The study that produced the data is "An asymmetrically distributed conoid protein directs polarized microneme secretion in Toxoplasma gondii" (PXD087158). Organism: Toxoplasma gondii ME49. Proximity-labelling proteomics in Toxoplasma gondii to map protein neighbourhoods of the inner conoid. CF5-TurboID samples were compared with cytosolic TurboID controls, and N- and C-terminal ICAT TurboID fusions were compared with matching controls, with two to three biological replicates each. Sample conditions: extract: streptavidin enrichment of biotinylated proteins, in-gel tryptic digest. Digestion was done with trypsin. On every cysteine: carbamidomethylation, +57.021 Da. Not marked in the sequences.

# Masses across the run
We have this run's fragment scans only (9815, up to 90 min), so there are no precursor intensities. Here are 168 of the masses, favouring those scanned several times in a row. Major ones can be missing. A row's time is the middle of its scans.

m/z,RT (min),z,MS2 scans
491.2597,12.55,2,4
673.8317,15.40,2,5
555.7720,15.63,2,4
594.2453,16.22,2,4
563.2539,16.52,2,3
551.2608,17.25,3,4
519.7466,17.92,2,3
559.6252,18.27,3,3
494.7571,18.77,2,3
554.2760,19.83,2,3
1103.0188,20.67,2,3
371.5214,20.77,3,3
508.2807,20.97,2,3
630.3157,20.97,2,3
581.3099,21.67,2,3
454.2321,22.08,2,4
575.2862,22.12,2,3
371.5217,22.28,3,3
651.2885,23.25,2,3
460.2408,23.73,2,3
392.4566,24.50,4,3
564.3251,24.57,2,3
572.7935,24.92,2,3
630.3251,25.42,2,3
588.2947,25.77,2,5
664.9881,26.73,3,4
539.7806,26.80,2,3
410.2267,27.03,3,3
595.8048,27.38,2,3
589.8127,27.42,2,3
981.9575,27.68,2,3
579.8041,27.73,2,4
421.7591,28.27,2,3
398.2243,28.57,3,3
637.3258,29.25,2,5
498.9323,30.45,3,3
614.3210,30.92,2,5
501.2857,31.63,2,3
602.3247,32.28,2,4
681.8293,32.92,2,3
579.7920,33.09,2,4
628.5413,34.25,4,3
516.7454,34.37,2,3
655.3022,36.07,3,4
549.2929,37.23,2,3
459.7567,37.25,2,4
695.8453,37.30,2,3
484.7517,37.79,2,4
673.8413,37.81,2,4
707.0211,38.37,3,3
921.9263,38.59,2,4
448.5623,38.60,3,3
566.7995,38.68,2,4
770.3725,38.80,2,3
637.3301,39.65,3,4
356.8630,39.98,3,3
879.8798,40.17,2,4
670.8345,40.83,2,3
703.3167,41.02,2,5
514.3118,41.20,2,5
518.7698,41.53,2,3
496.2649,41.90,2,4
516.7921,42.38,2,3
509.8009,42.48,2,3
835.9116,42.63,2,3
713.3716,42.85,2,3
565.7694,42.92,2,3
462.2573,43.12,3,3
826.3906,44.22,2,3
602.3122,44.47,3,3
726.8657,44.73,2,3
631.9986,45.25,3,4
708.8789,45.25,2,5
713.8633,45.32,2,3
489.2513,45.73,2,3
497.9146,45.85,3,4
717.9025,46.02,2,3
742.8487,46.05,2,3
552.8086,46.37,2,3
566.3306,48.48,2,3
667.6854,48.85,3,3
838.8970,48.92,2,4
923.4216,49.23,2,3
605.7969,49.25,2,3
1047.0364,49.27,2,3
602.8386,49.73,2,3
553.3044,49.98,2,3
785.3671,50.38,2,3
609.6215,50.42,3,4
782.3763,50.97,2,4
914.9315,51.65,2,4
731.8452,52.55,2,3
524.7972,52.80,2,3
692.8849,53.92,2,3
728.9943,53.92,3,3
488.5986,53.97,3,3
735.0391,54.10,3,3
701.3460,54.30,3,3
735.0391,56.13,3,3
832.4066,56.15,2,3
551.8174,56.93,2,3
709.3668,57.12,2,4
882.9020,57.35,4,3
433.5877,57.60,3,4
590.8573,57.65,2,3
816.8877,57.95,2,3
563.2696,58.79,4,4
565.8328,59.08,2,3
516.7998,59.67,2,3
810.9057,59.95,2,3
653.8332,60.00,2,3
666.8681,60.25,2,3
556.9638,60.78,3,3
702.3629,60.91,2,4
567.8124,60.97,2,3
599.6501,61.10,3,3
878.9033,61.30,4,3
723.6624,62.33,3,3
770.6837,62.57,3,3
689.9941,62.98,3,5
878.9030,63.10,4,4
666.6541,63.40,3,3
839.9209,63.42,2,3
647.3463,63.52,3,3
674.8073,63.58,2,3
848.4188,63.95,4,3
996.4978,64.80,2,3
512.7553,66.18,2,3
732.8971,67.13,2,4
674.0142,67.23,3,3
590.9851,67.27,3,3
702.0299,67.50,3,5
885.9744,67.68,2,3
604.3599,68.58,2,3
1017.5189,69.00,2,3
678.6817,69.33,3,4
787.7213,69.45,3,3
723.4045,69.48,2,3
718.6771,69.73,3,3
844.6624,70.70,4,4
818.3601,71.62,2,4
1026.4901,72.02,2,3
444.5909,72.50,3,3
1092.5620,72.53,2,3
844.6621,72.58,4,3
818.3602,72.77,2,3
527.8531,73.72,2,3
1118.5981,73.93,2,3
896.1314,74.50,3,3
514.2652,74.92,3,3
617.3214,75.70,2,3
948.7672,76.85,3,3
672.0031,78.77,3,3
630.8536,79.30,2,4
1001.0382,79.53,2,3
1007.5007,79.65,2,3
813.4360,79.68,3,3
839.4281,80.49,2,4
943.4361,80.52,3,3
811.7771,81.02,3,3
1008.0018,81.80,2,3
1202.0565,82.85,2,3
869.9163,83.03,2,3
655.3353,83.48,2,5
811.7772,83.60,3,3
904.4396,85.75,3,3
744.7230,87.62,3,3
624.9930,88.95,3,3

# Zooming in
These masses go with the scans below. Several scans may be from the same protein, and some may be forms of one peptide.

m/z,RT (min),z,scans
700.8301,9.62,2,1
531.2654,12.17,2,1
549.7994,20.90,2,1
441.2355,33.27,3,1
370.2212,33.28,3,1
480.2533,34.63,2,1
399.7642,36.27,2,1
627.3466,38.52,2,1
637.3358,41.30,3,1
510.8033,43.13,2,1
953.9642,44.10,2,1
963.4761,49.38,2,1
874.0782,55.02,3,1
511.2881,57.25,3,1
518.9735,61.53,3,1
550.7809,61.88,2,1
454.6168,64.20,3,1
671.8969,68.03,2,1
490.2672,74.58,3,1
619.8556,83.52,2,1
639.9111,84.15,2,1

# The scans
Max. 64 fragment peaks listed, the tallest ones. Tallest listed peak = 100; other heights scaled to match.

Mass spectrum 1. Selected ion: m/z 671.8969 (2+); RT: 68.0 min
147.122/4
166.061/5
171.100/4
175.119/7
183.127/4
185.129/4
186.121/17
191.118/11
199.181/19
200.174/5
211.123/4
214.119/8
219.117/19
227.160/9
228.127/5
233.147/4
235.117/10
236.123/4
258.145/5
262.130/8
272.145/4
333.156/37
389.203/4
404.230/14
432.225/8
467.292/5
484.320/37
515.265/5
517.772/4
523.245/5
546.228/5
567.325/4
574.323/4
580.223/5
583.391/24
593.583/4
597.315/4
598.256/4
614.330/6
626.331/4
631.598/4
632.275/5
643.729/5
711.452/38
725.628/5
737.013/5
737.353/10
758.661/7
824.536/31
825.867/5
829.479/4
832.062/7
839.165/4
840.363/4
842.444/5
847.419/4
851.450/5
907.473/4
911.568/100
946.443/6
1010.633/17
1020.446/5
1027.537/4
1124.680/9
Fragment matches:
y1+ +R	175.119
y4+ +PLV	484.320
y5+ +V	583.391
y6+ +Q	711.452
y7+ +L	824.536
y8+ +S	911.568
y9+ +V	1010.633
y10+ +N	1124.680
b3+ +AFN	333.156
b4+ +V	432.225
b6-H2O+	614.330
b8-NH3+	842.444
a2+	191.118
a4+	404.230
int NV	214.119
Best match: AFNVSLQVPLVR (almost certain)

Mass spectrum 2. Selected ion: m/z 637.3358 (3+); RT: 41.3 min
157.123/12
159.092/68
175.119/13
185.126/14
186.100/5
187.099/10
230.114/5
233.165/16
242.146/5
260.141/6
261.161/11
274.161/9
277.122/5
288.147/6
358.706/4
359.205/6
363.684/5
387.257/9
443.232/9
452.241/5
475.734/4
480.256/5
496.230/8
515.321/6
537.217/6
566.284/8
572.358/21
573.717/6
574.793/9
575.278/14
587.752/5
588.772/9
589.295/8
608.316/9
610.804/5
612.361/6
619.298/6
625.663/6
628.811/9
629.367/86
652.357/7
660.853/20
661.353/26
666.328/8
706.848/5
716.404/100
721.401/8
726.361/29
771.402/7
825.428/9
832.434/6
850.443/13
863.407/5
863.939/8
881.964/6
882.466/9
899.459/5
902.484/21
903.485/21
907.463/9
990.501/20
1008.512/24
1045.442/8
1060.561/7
Fragment matches:
y1+ +R	175.119
y5+	572.358
y6+ +G	629.367
y7+ +S	716.404
y7++	358.706
y8+ +W	902.484
y10+ +GT	1060.561
b2+ +LA	185.126
b5+ +TGH	480.256
b6+ +Q	608.316
b7+ +L	721.401
b8+ +E	850.443
b9+ +G	907.463
b10+ +T	1008.512
y8-NH3++	443.232
b8-H2O+	832.434
b10-H2O+	990.501
int ATG	230.114
immonium W	159.092
y8+ isotope	903.485
Best match: LATGHQLEGTWSGGQLVR (almost certain)

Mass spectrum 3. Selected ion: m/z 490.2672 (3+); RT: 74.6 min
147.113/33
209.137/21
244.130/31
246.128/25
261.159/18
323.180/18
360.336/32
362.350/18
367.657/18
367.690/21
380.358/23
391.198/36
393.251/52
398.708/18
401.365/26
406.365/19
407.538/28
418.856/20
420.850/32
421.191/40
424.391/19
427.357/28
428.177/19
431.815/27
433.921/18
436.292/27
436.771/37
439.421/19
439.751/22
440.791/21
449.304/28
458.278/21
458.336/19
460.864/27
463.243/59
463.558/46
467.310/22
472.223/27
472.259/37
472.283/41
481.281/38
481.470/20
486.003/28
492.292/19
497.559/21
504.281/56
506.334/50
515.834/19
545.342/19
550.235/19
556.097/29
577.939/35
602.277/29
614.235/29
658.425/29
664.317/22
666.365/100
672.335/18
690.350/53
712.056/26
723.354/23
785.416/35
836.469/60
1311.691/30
Fragment matches:
y1+ +K	147.113
y3+ +FV	393.251
y4+ +L	506.334
y5+ +C	666.365
y7+ +GL	836.469
b2+ +KD	244.130
b3+ +F	391.198
b4+ +L	504.281
b6+ +EG	690.350
b6-H2O+	672.335
b7-H2O+	785.416
int CLF	421.191
Best match: KDFLEGLCLFVK (almost certain)

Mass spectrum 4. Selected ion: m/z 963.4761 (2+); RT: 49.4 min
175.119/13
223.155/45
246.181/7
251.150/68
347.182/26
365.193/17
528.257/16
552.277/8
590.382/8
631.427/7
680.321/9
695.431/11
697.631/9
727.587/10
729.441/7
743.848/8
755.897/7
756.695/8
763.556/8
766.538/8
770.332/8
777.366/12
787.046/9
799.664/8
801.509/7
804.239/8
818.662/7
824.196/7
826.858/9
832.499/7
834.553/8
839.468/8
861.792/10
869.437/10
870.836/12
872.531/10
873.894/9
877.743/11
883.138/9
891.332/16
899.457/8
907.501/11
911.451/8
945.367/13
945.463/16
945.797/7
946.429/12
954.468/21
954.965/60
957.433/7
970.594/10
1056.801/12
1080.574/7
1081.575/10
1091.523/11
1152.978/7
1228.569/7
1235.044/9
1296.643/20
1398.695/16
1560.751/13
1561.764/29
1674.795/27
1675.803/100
Fragment matches:
y1+ +R	175.119
y4+ +FTE	552.277
y9+	1080.574
y11+ +SE	1296.643
y13+ +YT	1560.751
y14+ +N	1674.795
b2+ +HL	251.150
b3+ +N	365.193
b4+ +Y	528.257
b8+	946.429
b3-H2O+	347.182
a2+	223.155
precursor-NH3++	954.468
precursor-NH3++ isotope	954.965
y9+ isotope	1081.575
y13+ isotope	1561.764
y14+ isotope	1675.803
Best match: HLNYTSETSVLQFTER isolated at M+1 (highly likely)

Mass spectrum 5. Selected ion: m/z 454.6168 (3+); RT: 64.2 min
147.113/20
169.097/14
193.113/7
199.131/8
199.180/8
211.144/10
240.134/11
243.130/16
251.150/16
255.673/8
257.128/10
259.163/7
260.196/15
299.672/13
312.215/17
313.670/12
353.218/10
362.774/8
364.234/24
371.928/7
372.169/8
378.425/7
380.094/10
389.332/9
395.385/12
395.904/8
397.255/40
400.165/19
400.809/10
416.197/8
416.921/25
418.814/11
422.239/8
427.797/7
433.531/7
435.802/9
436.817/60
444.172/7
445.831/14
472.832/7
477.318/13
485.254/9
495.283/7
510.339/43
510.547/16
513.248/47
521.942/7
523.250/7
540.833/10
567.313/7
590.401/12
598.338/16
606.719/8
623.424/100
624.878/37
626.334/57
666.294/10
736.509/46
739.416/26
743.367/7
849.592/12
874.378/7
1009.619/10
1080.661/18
Fragment matches:
y1+ +K	147.113
y2+ +L	260.196
y3+ +H	397.255
y3++	199.131
y4+ +I	510.339
y4++	255.673
y5+ +L	623.424
y5++	312.215
y6+ +L	736.509
y7+ +I	849.592
y8+ +C	1009.619
y9+ +A	1080.661
y9++	540.833
y11++ +PA	624.878
y11+++	416.921
b2+ +LP	211.144
b4+ +AA	353.218
b5+ +C	513.248
b6+ +I	626.334
b7+ +L	739.416
a5+	485.254
a6+	598.338
int PA	169.097
int PAA	240.134
int IH	251.150
int LIH	364.234
int PAAC	400.165
int AACI	416.197
int LLIH	477.318
Best match: LPAACILLIHLK (almost certain)

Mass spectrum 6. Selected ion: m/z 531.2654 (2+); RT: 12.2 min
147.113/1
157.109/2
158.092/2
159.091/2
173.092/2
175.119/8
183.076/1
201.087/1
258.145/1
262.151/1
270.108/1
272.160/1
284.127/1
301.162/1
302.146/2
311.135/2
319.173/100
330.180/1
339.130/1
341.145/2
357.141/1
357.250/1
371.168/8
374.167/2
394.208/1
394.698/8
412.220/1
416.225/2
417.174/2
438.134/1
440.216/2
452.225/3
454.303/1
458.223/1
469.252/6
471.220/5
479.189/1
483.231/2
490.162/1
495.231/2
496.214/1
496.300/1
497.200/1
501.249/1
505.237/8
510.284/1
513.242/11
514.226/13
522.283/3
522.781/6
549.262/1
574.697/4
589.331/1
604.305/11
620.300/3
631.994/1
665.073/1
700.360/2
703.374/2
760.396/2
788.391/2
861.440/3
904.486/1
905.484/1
Fragment matches:
y1+ +R	175.119
y2+ +S	262.151
y3+ +G	319.173
y5+ +GE	505.237
y6+ +V	604.305
y7+ +V	703.374
y8+ +G	760.396
y9+ +T	861.440
b2+ +EA	201.087
b5+ +TGV	458.223
y1-H2O+	157.109
y1-NH3+	158.092
y3-H2O+	301.162
y3-NH3+	302.146
b2-H2O+	183.076
b3-H2O+	284.127
b4-H2O+	341.145
b5-H2O+	440.216
a2+	173.092
int TGV	258.145
Best match: EATGVVGEGSR (almost certain)

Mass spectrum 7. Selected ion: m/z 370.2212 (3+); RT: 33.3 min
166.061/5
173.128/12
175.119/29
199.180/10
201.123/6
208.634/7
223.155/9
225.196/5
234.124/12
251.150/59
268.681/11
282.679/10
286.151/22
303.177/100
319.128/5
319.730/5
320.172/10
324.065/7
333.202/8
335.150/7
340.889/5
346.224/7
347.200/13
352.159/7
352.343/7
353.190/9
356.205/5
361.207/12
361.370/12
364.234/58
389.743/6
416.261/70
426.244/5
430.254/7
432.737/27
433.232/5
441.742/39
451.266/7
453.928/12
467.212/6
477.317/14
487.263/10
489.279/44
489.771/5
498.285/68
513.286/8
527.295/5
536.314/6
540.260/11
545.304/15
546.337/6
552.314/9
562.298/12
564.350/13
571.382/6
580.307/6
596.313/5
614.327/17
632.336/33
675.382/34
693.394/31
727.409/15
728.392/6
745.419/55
Fragment matches:
y1+ +R	175.119
y2+ +Q	303.177
y3+ +L	416.261
y3++	208.634
y4+ +E	545.304
y5+ +S	632.336
y6+ +L	745.419
y7++ +H	441.742
y8++ +L	498.285
b3+ +LLH	364.234
b4+ +L	477.317
b5+ +S	564.350
b5++	282.679
b6+ +E	693.394
b6++	347.200
y2-NH3+	286.151
y4-H2O+	527.295
y5-H2O+	614.327
y6-H2O+	727.409
y6-NH3+	728.392
y7-H2O++	432.737
y7-NH3++	433.232
y8-H2O++	489.279
y8-NH3++	489.771
b3-H2O+	346.224
b5-H2O+	546.337
b6-H2O+	675.382
a2+	199.180
int LS-CO	173.128
int LS	201.123
int LH-CO	223.155
int LH	251.150
int LHLS	451.266
Best match: LLHLSELQR (almost certain)

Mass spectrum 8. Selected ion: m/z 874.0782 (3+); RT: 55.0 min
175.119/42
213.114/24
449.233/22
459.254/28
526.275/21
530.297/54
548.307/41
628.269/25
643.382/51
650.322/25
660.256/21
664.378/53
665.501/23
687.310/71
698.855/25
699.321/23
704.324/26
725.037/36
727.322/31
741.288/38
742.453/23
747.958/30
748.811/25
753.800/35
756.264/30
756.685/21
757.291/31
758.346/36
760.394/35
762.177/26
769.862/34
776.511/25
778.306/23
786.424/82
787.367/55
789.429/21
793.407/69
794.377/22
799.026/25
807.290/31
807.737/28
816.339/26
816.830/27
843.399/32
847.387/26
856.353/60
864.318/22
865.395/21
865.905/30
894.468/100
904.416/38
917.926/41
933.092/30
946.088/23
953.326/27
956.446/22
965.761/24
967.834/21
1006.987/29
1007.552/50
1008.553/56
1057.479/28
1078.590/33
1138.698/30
Fragment matches:
y1+ +R	175.119
y5+	664.378
y7+ +TE	894.468
y8+ +L	1007.552
y9+ +A	1078.590
y17++	917.926
b6+	687.310
b8+ +VG	843.399
y8+ isotope	1008.553
Best match: SHFSEVVGPDEGGDEALTEYQVVR (highly likely)

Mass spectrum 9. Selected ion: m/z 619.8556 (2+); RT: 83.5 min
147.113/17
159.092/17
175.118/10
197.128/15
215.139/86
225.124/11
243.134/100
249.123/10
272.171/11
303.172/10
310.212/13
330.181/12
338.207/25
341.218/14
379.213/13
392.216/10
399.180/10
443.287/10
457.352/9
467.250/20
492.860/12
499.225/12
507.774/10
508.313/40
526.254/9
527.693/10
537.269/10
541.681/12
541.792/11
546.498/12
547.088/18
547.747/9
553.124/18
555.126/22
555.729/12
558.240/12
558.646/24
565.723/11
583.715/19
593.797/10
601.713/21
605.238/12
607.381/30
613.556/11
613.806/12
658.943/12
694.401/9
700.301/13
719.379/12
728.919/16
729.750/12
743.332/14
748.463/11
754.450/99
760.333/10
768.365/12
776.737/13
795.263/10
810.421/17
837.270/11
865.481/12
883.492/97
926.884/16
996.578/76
Fragment matches:
y1+ +K	147.113
y4+ +TFL	508.313
y5+ +V	607.381
y6+ +F	754.450
y7+ +E	883.492
y8+ +L	996.578
b2+ +EI	243.134
y7-H2O+	865.481
b2-H2O+	225.124
b3-H2O+	338.207
b4-H2O+	467.250
a2+	215.139
int TF	249.123
Best match: EILEFVTFLK (almost certain)

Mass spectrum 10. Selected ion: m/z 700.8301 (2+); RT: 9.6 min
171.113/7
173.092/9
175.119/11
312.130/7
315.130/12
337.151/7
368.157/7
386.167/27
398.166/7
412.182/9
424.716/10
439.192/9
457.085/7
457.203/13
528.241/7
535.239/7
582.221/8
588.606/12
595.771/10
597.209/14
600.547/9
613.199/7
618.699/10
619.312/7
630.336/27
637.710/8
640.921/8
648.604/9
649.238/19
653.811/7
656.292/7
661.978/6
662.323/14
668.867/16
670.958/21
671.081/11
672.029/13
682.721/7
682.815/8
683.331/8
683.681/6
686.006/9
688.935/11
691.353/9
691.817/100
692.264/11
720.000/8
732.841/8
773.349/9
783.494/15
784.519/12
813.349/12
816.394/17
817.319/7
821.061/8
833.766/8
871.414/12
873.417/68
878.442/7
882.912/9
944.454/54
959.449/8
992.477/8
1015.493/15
Fragment matches:
y1+ +R	175.119
y7+	630.336
y9+ +GE	816.394
y10+ +G	873.417
y11+ +A	944.454
y12+ +A	1015.493
b5+	386.167
b6+ +A	457.203
b7+ +A	528.241
b5-H2O+	368.157
b6-H2O+	439.192
precursor-H2O++	691.817
int AGGE	315.130
Best match: AAGGEAAGGEGAQGAAR (highly likely)

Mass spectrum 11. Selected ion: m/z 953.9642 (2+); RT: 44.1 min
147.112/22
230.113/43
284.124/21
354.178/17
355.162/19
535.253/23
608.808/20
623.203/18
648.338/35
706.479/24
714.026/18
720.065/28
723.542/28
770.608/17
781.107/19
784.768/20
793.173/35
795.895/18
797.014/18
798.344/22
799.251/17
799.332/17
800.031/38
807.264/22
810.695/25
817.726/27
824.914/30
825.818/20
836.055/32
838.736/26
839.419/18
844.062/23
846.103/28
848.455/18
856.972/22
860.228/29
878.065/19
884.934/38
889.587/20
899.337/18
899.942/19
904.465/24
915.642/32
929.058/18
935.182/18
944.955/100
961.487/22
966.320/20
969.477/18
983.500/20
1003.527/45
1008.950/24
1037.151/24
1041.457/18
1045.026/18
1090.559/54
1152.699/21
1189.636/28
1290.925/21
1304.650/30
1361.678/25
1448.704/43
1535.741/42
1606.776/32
Fragment matches:
y1+ +K	147.112
y4+ +CEV	535.253
y5+ +L	648.338
y9+	1003.527
y10+ +S	1090.559
y11+ +V	1189.636
y12+ +D	1304.650
y13+ +G	1361.678
y14+ +S	1448.704
y15+ +S	1535.741
y16+ +A	1606.776
y17++ +A	839.419
b2+ +QT	230.113
b3-NH3+	284.124
b4-H2O+	354.178
b4-NH3+	355.162
precursor-H2O++	944.955
Best match: QTAASSGDVSGNAILCEVK (almost certain)

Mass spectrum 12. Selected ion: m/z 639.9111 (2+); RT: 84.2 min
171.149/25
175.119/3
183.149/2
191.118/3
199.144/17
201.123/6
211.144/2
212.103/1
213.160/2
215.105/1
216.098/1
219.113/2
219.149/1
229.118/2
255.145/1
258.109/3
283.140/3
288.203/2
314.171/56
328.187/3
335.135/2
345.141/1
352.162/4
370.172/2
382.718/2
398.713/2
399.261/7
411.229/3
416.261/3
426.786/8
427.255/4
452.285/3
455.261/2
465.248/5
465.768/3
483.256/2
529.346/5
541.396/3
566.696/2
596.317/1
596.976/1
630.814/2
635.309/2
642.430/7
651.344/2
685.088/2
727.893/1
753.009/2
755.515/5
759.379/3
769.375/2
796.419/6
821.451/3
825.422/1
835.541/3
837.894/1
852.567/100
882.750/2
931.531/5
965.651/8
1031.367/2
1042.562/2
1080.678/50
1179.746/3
Fragment matches:
y1+ +R	175.119
y2+ +L	288.203
y3+ +Q	416.261
y4+ +L	529.346
y5+ +L	642.430
y6+ +L	755.515
y7+ +P	852.567
y7++	426.786
y8+ +L	965.651
y9+ +D	1080.678
y10+ +V	1179.746
b2+ +VV	199.144
b3+ +D	314.171
b4+ +L	427.255
y7-NH3+	835.541
a2+	171.149
a4+	399.261
int LP-CO	183.149
int DL-CO	201.123
int LP	211.144
int DL	229.118
int VDL	328.187
Best match: VVDLPLLLQLR (almost certain)

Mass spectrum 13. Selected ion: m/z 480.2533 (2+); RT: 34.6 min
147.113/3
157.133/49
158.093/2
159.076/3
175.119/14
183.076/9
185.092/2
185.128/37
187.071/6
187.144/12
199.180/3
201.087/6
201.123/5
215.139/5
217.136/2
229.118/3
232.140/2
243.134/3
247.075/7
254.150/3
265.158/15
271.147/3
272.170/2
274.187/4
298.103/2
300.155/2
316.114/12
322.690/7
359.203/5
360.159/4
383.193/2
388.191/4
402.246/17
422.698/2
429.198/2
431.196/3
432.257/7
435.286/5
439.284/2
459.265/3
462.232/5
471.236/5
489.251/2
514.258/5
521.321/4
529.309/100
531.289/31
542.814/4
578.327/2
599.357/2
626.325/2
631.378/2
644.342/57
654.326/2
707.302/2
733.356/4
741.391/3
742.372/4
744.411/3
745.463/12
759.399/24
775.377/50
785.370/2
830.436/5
Fragment matches:
y1+ +R	175.119
y2+ +G	232.140
y4+ +SL	432.257
y5+ +P	529.309
y5++	265.158
y6+ +D	644.342
y7+ +M	775.377
y7++	388.191
b2+ +AL	185.128
b4+ +MD	431.196
y1-NH3+	158.093
y6-H2O+	626.325
a2+	157.133
int PS	185.092
int SL	201.123
int MD	247.075
int LMD	360.159
Best match: ALMDPSLGR (almost certain)

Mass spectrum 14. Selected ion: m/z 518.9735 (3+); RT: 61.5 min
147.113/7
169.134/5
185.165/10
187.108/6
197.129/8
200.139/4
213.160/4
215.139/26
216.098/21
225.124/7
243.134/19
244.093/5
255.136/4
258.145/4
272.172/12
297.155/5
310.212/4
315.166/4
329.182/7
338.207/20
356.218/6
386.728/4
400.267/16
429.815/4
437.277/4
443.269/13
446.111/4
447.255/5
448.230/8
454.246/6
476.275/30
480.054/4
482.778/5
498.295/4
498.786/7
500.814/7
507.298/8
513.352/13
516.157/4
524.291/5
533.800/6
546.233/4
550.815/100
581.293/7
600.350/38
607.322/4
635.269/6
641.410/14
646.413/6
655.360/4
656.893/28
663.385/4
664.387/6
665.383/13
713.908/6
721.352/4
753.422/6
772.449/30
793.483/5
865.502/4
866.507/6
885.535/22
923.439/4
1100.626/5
Fragment matches:
y2+ +PR	272.172
y3+ +K	400.267
y4+ +I	513.352
y5+ +Q	641.410
y6+ +M	772.449
y6++	386.728
y7+ +I	885.535
y7++	443.269
y8++ +Q	507.298
y9+ +S	1100.626
y9++	550.815
y10++ +V	600.350
y11++ +L	656.893
b2+ +EL	243.134
b3+ +L	356.218
y8-NH3++	498.786
b2-H2O+	225.124
b3-H2O+	338.207
b4-H2O+	437.277
a2+	215.139
int LV-CO	185.165
int VS	187.108
int LV	213.160
int SQ	216.098
int VSQ-H2O	297.155
int VSQ	315.166
int SQI	329.182
Best match: ELLVSQIMQIKPR (almost certain)

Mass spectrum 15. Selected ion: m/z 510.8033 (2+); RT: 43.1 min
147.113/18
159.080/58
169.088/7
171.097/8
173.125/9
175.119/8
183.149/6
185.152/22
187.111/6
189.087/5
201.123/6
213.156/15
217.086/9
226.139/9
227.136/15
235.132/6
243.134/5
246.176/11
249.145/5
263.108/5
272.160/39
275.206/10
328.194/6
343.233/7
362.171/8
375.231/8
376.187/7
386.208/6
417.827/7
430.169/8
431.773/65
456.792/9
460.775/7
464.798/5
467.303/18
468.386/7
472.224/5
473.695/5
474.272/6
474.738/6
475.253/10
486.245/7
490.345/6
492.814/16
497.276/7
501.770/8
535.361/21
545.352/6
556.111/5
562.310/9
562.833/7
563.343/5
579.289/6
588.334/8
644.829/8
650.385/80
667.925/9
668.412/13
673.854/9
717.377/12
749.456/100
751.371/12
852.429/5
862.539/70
Fragment matches: nothing assigned
Best match: not identified

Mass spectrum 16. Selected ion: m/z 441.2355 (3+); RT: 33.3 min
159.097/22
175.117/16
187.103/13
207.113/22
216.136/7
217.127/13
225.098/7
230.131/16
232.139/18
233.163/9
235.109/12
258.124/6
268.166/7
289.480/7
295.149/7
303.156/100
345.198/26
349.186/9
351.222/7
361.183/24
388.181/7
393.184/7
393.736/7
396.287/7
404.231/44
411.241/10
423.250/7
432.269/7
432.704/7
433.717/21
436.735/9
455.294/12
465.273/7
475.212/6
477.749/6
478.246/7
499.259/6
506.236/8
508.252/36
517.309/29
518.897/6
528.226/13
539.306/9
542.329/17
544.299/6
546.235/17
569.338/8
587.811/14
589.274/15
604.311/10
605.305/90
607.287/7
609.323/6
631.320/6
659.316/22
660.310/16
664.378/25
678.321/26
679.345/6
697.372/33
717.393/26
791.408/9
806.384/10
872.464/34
Fragment matches:
y1+ +R	175.117
y2+ +G	232.139
y3+ +E	361.183
y4+ +F	508.252
y5+ +P	605.305
y5++	303.156
y8+ +PGI	872.464
y8++	436.735
y10++ +SK	544.299
y11++ +S	587.811
b2+ +FS	235.109
b6+	604.311
b7+ +I	717.393
a2+	207.113
int SK	216.136
int PGI	268.166
Best match: FSSKPGIPFEGR (almost certain)

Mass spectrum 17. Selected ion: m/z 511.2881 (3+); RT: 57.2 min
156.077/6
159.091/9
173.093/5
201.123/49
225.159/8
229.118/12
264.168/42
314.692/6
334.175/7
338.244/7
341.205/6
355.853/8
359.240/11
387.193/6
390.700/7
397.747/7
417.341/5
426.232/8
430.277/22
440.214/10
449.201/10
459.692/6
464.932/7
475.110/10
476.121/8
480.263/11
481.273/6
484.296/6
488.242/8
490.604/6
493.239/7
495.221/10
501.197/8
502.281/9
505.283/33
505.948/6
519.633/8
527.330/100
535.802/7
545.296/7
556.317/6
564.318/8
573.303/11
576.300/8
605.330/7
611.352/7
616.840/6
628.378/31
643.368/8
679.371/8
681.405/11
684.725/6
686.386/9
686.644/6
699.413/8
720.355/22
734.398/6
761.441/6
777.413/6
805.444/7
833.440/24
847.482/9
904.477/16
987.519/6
Fragment matches:
y3+ +LAR	359.240
y4+ +A	430.277
y5+ +P	527.330
y5++	264.168
y6+ +T	628.378
y6++	314.692
y7+ +A	699.413
b2+ +DL	229.118
b6+	720.355
b7+ +I	833.440
b8+ +A	904.477
b13++	679.371
y6-NH3+	611.352
y7-H2O+	681.405
y7-H2O++	341.205
y8-H2O++	397.747
y10-H2O++	535.802
y12-H2O++	643.368
b4-H2O+	426.232
b5-H2O+	573.303
b9-H2O+	987.519
a2+	201.123
a7+	805.444
precursor-H2O+++	505.283
int AT	173.093
Best match: DLSKFEIATPALAR (almost certain)

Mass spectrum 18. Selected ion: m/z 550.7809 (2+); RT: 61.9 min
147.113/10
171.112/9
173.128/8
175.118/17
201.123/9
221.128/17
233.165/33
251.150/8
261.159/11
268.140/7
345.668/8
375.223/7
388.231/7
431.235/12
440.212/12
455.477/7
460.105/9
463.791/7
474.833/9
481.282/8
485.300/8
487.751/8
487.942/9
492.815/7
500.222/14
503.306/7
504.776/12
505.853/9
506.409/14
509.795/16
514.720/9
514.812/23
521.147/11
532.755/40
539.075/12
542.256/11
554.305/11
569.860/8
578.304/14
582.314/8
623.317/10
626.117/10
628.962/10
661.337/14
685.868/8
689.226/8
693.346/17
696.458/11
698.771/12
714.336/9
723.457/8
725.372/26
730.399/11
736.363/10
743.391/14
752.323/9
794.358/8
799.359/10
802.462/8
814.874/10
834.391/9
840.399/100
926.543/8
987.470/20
Fragment matches:
y1+ +R	175.118
y3+ +QQ	431.235
y4+ +F	578.304
y5+ +F	725.372
y6+ +D	840.399
y7+ +F	987.470
b2+ +IF	261.159
a2+	233.165
Best match: IFDFFQQR (almost certain)

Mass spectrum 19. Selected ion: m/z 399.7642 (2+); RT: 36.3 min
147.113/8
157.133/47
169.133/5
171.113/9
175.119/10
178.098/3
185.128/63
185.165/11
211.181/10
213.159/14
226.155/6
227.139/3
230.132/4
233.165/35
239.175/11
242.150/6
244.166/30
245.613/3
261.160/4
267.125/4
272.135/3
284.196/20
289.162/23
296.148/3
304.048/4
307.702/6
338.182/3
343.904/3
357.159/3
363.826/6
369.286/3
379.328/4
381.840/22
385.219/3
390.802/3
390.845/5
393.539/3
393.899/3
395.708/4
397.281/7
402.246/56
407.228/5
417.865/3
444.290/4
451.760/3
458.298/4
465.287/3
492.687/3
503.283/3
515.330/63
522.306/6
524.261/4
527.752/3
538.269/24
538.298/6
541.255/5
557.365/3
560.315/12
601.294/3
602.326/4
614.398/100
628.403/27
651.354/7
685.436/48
Fragment matches:
y1+ +R	175.119
y3+ +GG	289.162
y4+ +L	402.246
y5+ +L	515.330
y6+ +V	614.398
y6++	307.702
y7+ +A	685.436
b2+ +IA	185.128
b3+ +V	284.196
b4+ +L	397.281
y3-NH3+	272.135
y4-NH3+	385.219
a2+	157.133
a4+	369.286
int AV	171.113
int VL-CO	185.165
int VL	213.159
Best match: IAVLLGGR (almost certain)

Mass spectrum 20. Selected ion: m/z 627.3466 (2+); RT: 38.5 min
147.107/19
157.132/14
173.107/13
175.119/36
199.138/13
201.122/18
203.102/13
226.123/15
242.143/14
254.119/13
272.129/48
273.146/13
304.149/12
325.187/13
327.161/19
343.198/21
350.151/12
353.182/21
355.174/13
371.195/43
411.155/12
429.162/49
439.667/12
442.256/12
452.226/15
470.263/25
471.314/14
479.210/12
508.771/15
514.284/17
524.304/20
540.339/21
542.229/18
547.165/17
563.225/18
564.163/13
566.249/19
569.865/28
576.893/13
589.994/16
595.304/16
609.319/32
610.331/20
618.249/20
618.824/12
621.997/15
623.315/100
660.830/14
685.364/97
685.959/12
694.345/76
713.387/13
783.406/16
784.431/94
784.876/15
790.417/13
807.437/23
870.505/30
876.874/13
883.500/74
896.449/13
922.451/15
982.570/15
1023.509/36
Fragment matches:
y1+ +R	175.119
y6+	685.364
y7+ +V	784.431
y8+ +V	883.500
y8++	442.256
y9+ +V	982.570
b3+ +EAA	272.129
b4+ +V	371.195
b5+ +V	470.263
y5-H2O+	610.331
b4-H2O+	353.182
a4+	343.198
Best match: EAAVVVGPLQDR (highly likely)

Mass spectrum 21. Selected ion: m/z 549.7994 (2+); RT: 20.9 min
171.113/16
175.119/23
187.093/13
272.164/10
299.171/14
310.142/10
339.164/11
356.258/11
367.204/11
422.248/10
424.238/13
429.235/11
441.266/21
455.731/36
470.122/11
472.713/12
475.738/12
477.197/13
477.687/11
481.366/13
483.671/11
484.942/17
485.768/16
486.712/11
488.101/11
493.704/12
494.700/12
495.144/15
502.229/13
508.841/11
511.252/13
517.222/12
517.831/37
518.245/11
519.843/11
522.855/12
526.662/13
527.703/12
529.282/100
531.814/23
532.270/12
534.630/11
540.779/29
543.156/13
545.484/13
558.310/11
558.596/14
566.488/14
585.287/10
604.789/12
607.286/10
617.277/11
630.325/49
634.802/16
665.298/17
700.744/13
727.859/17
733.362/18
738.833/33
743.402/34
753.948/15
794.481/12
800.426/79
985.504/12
Fragment matches:
y1+ +R	175.119
y5+	630.325
y6+ +L	743.402
y7+ +G	800.426
y9+ +GQ	985.504
b2+ +LG	171.113
b3+ +Q	299.171
b4-NH3+	339.164
Best match: LGQGLTPQER (almost certain)

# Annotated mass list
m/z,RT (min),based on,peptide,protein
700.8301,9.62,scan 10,AAGGEAAGGEGAQGAAR,RNA pseudouridine synthase superfamily protein (S8EVM2)
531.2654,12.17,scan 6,EATGVVGEGSR,RNA pseudouridine synthase superfamily protein (S8EVM2)
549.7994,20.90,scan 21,LGQGLTPQER,RNA pseudouridine synthase superfamily protein (S8EVM2)
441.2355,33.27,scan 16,FSSKPGIPFEGR,RON3
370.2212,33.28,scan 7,LLHLSELQR,RNA pseudouridine synthase superfamily protein (S8EVM2)
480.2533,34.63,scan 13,ALMDPSLGR,RON3
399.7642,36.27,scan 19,IAVLLGGR,ATP-dependent metallopeptidase HflB subfamily protein (S8F993)
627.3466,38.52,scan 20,EAAVVVGPLQDR,RNA pseudouridine synthase superfamily protein (S8EVM2)
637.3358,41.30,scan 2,LATGHQLEGTWSGGQLVR,MORN1
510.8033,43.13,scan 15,unassigned,-
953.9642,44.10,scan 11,QTAASSGDVSGNAILCEVK,Vesicle-fusing ATPase (A0A125YPA6)
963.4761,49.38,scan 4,HLNYTSETSVLQFTER isolated at M+1,STEEP1 domain-containing protein (S8EY60)
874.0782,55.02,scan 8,SHFSEVVGPDEGGDEALTEYQVVR,RNA pseudouridine synthase superfamily protein (S8EVM2)
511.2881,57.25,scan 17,DLSKFEIATPALAR,RNA pseudouridine synthase superfamily protein (S8EVM2)
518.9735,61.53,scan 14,ELLVSQIMQIKPR,RON3
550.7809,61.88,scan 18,IFDFFQQR,RNA pseudouridine synthase superfamily protein (S8EVM2)
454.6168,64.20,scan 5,LPAACILLIHLK,RON3
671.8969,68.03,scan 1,AFNVSLQVPLVR,Vesicle-fusing ATPase (A0A125YPA6)
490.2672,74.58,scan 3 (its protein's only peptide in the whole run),KDFLEGLCLFVK,Immune mapped protein 2 N-terminal domain-containing protein (A0A125YVL1) (rests on one peptide)
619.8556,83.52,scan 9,EILEFVTFLK,ATP-dependent metallopeptidase HflB subfamily protein (S8F993)
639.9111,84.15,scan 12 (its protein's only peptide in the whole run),VVDLPLLLQLR,PIK3R4 kinase-related protein (Incomplete catalytic triad) (S8GCT6) (rests on one peptide)

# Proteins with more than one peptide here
- Scans 1 and 11: 2 peptides of Vesicle-fusing ATPase (TGME49_318510, A0A125YPA6). These scans cover residues 33-51 and 660-671 of its 751 residues.
- Scans 5, 13, 14 and 16: 4 peptides of Rhoptry neck protein RON3 (RON3, S8EX30). These scans cover residues 840-851, 873-885, 1151-1159 and 1492-1503 of its 1958 residues.
- Scans 6, 7, 8, 10, 17, 18, 20 and 21: 8 peptides of RNA pseudouridine synthase superfamily protein (TGME49_306660, S8EVM2). These scans cover residues 4323-4330, 4557-4573, 4829-4852, 5432-5440, 5596-5609, 5641-5652, 5773-5782 and 6008-6018 of its 6535 residues.
- Scans 9 and 19: 2 peptides of ATP-dependent metallopeptidase HflB subfamily protein (TGME49_202630, S8F993). These scans cover residues 653-662 and 960-967 of its 1188 residues.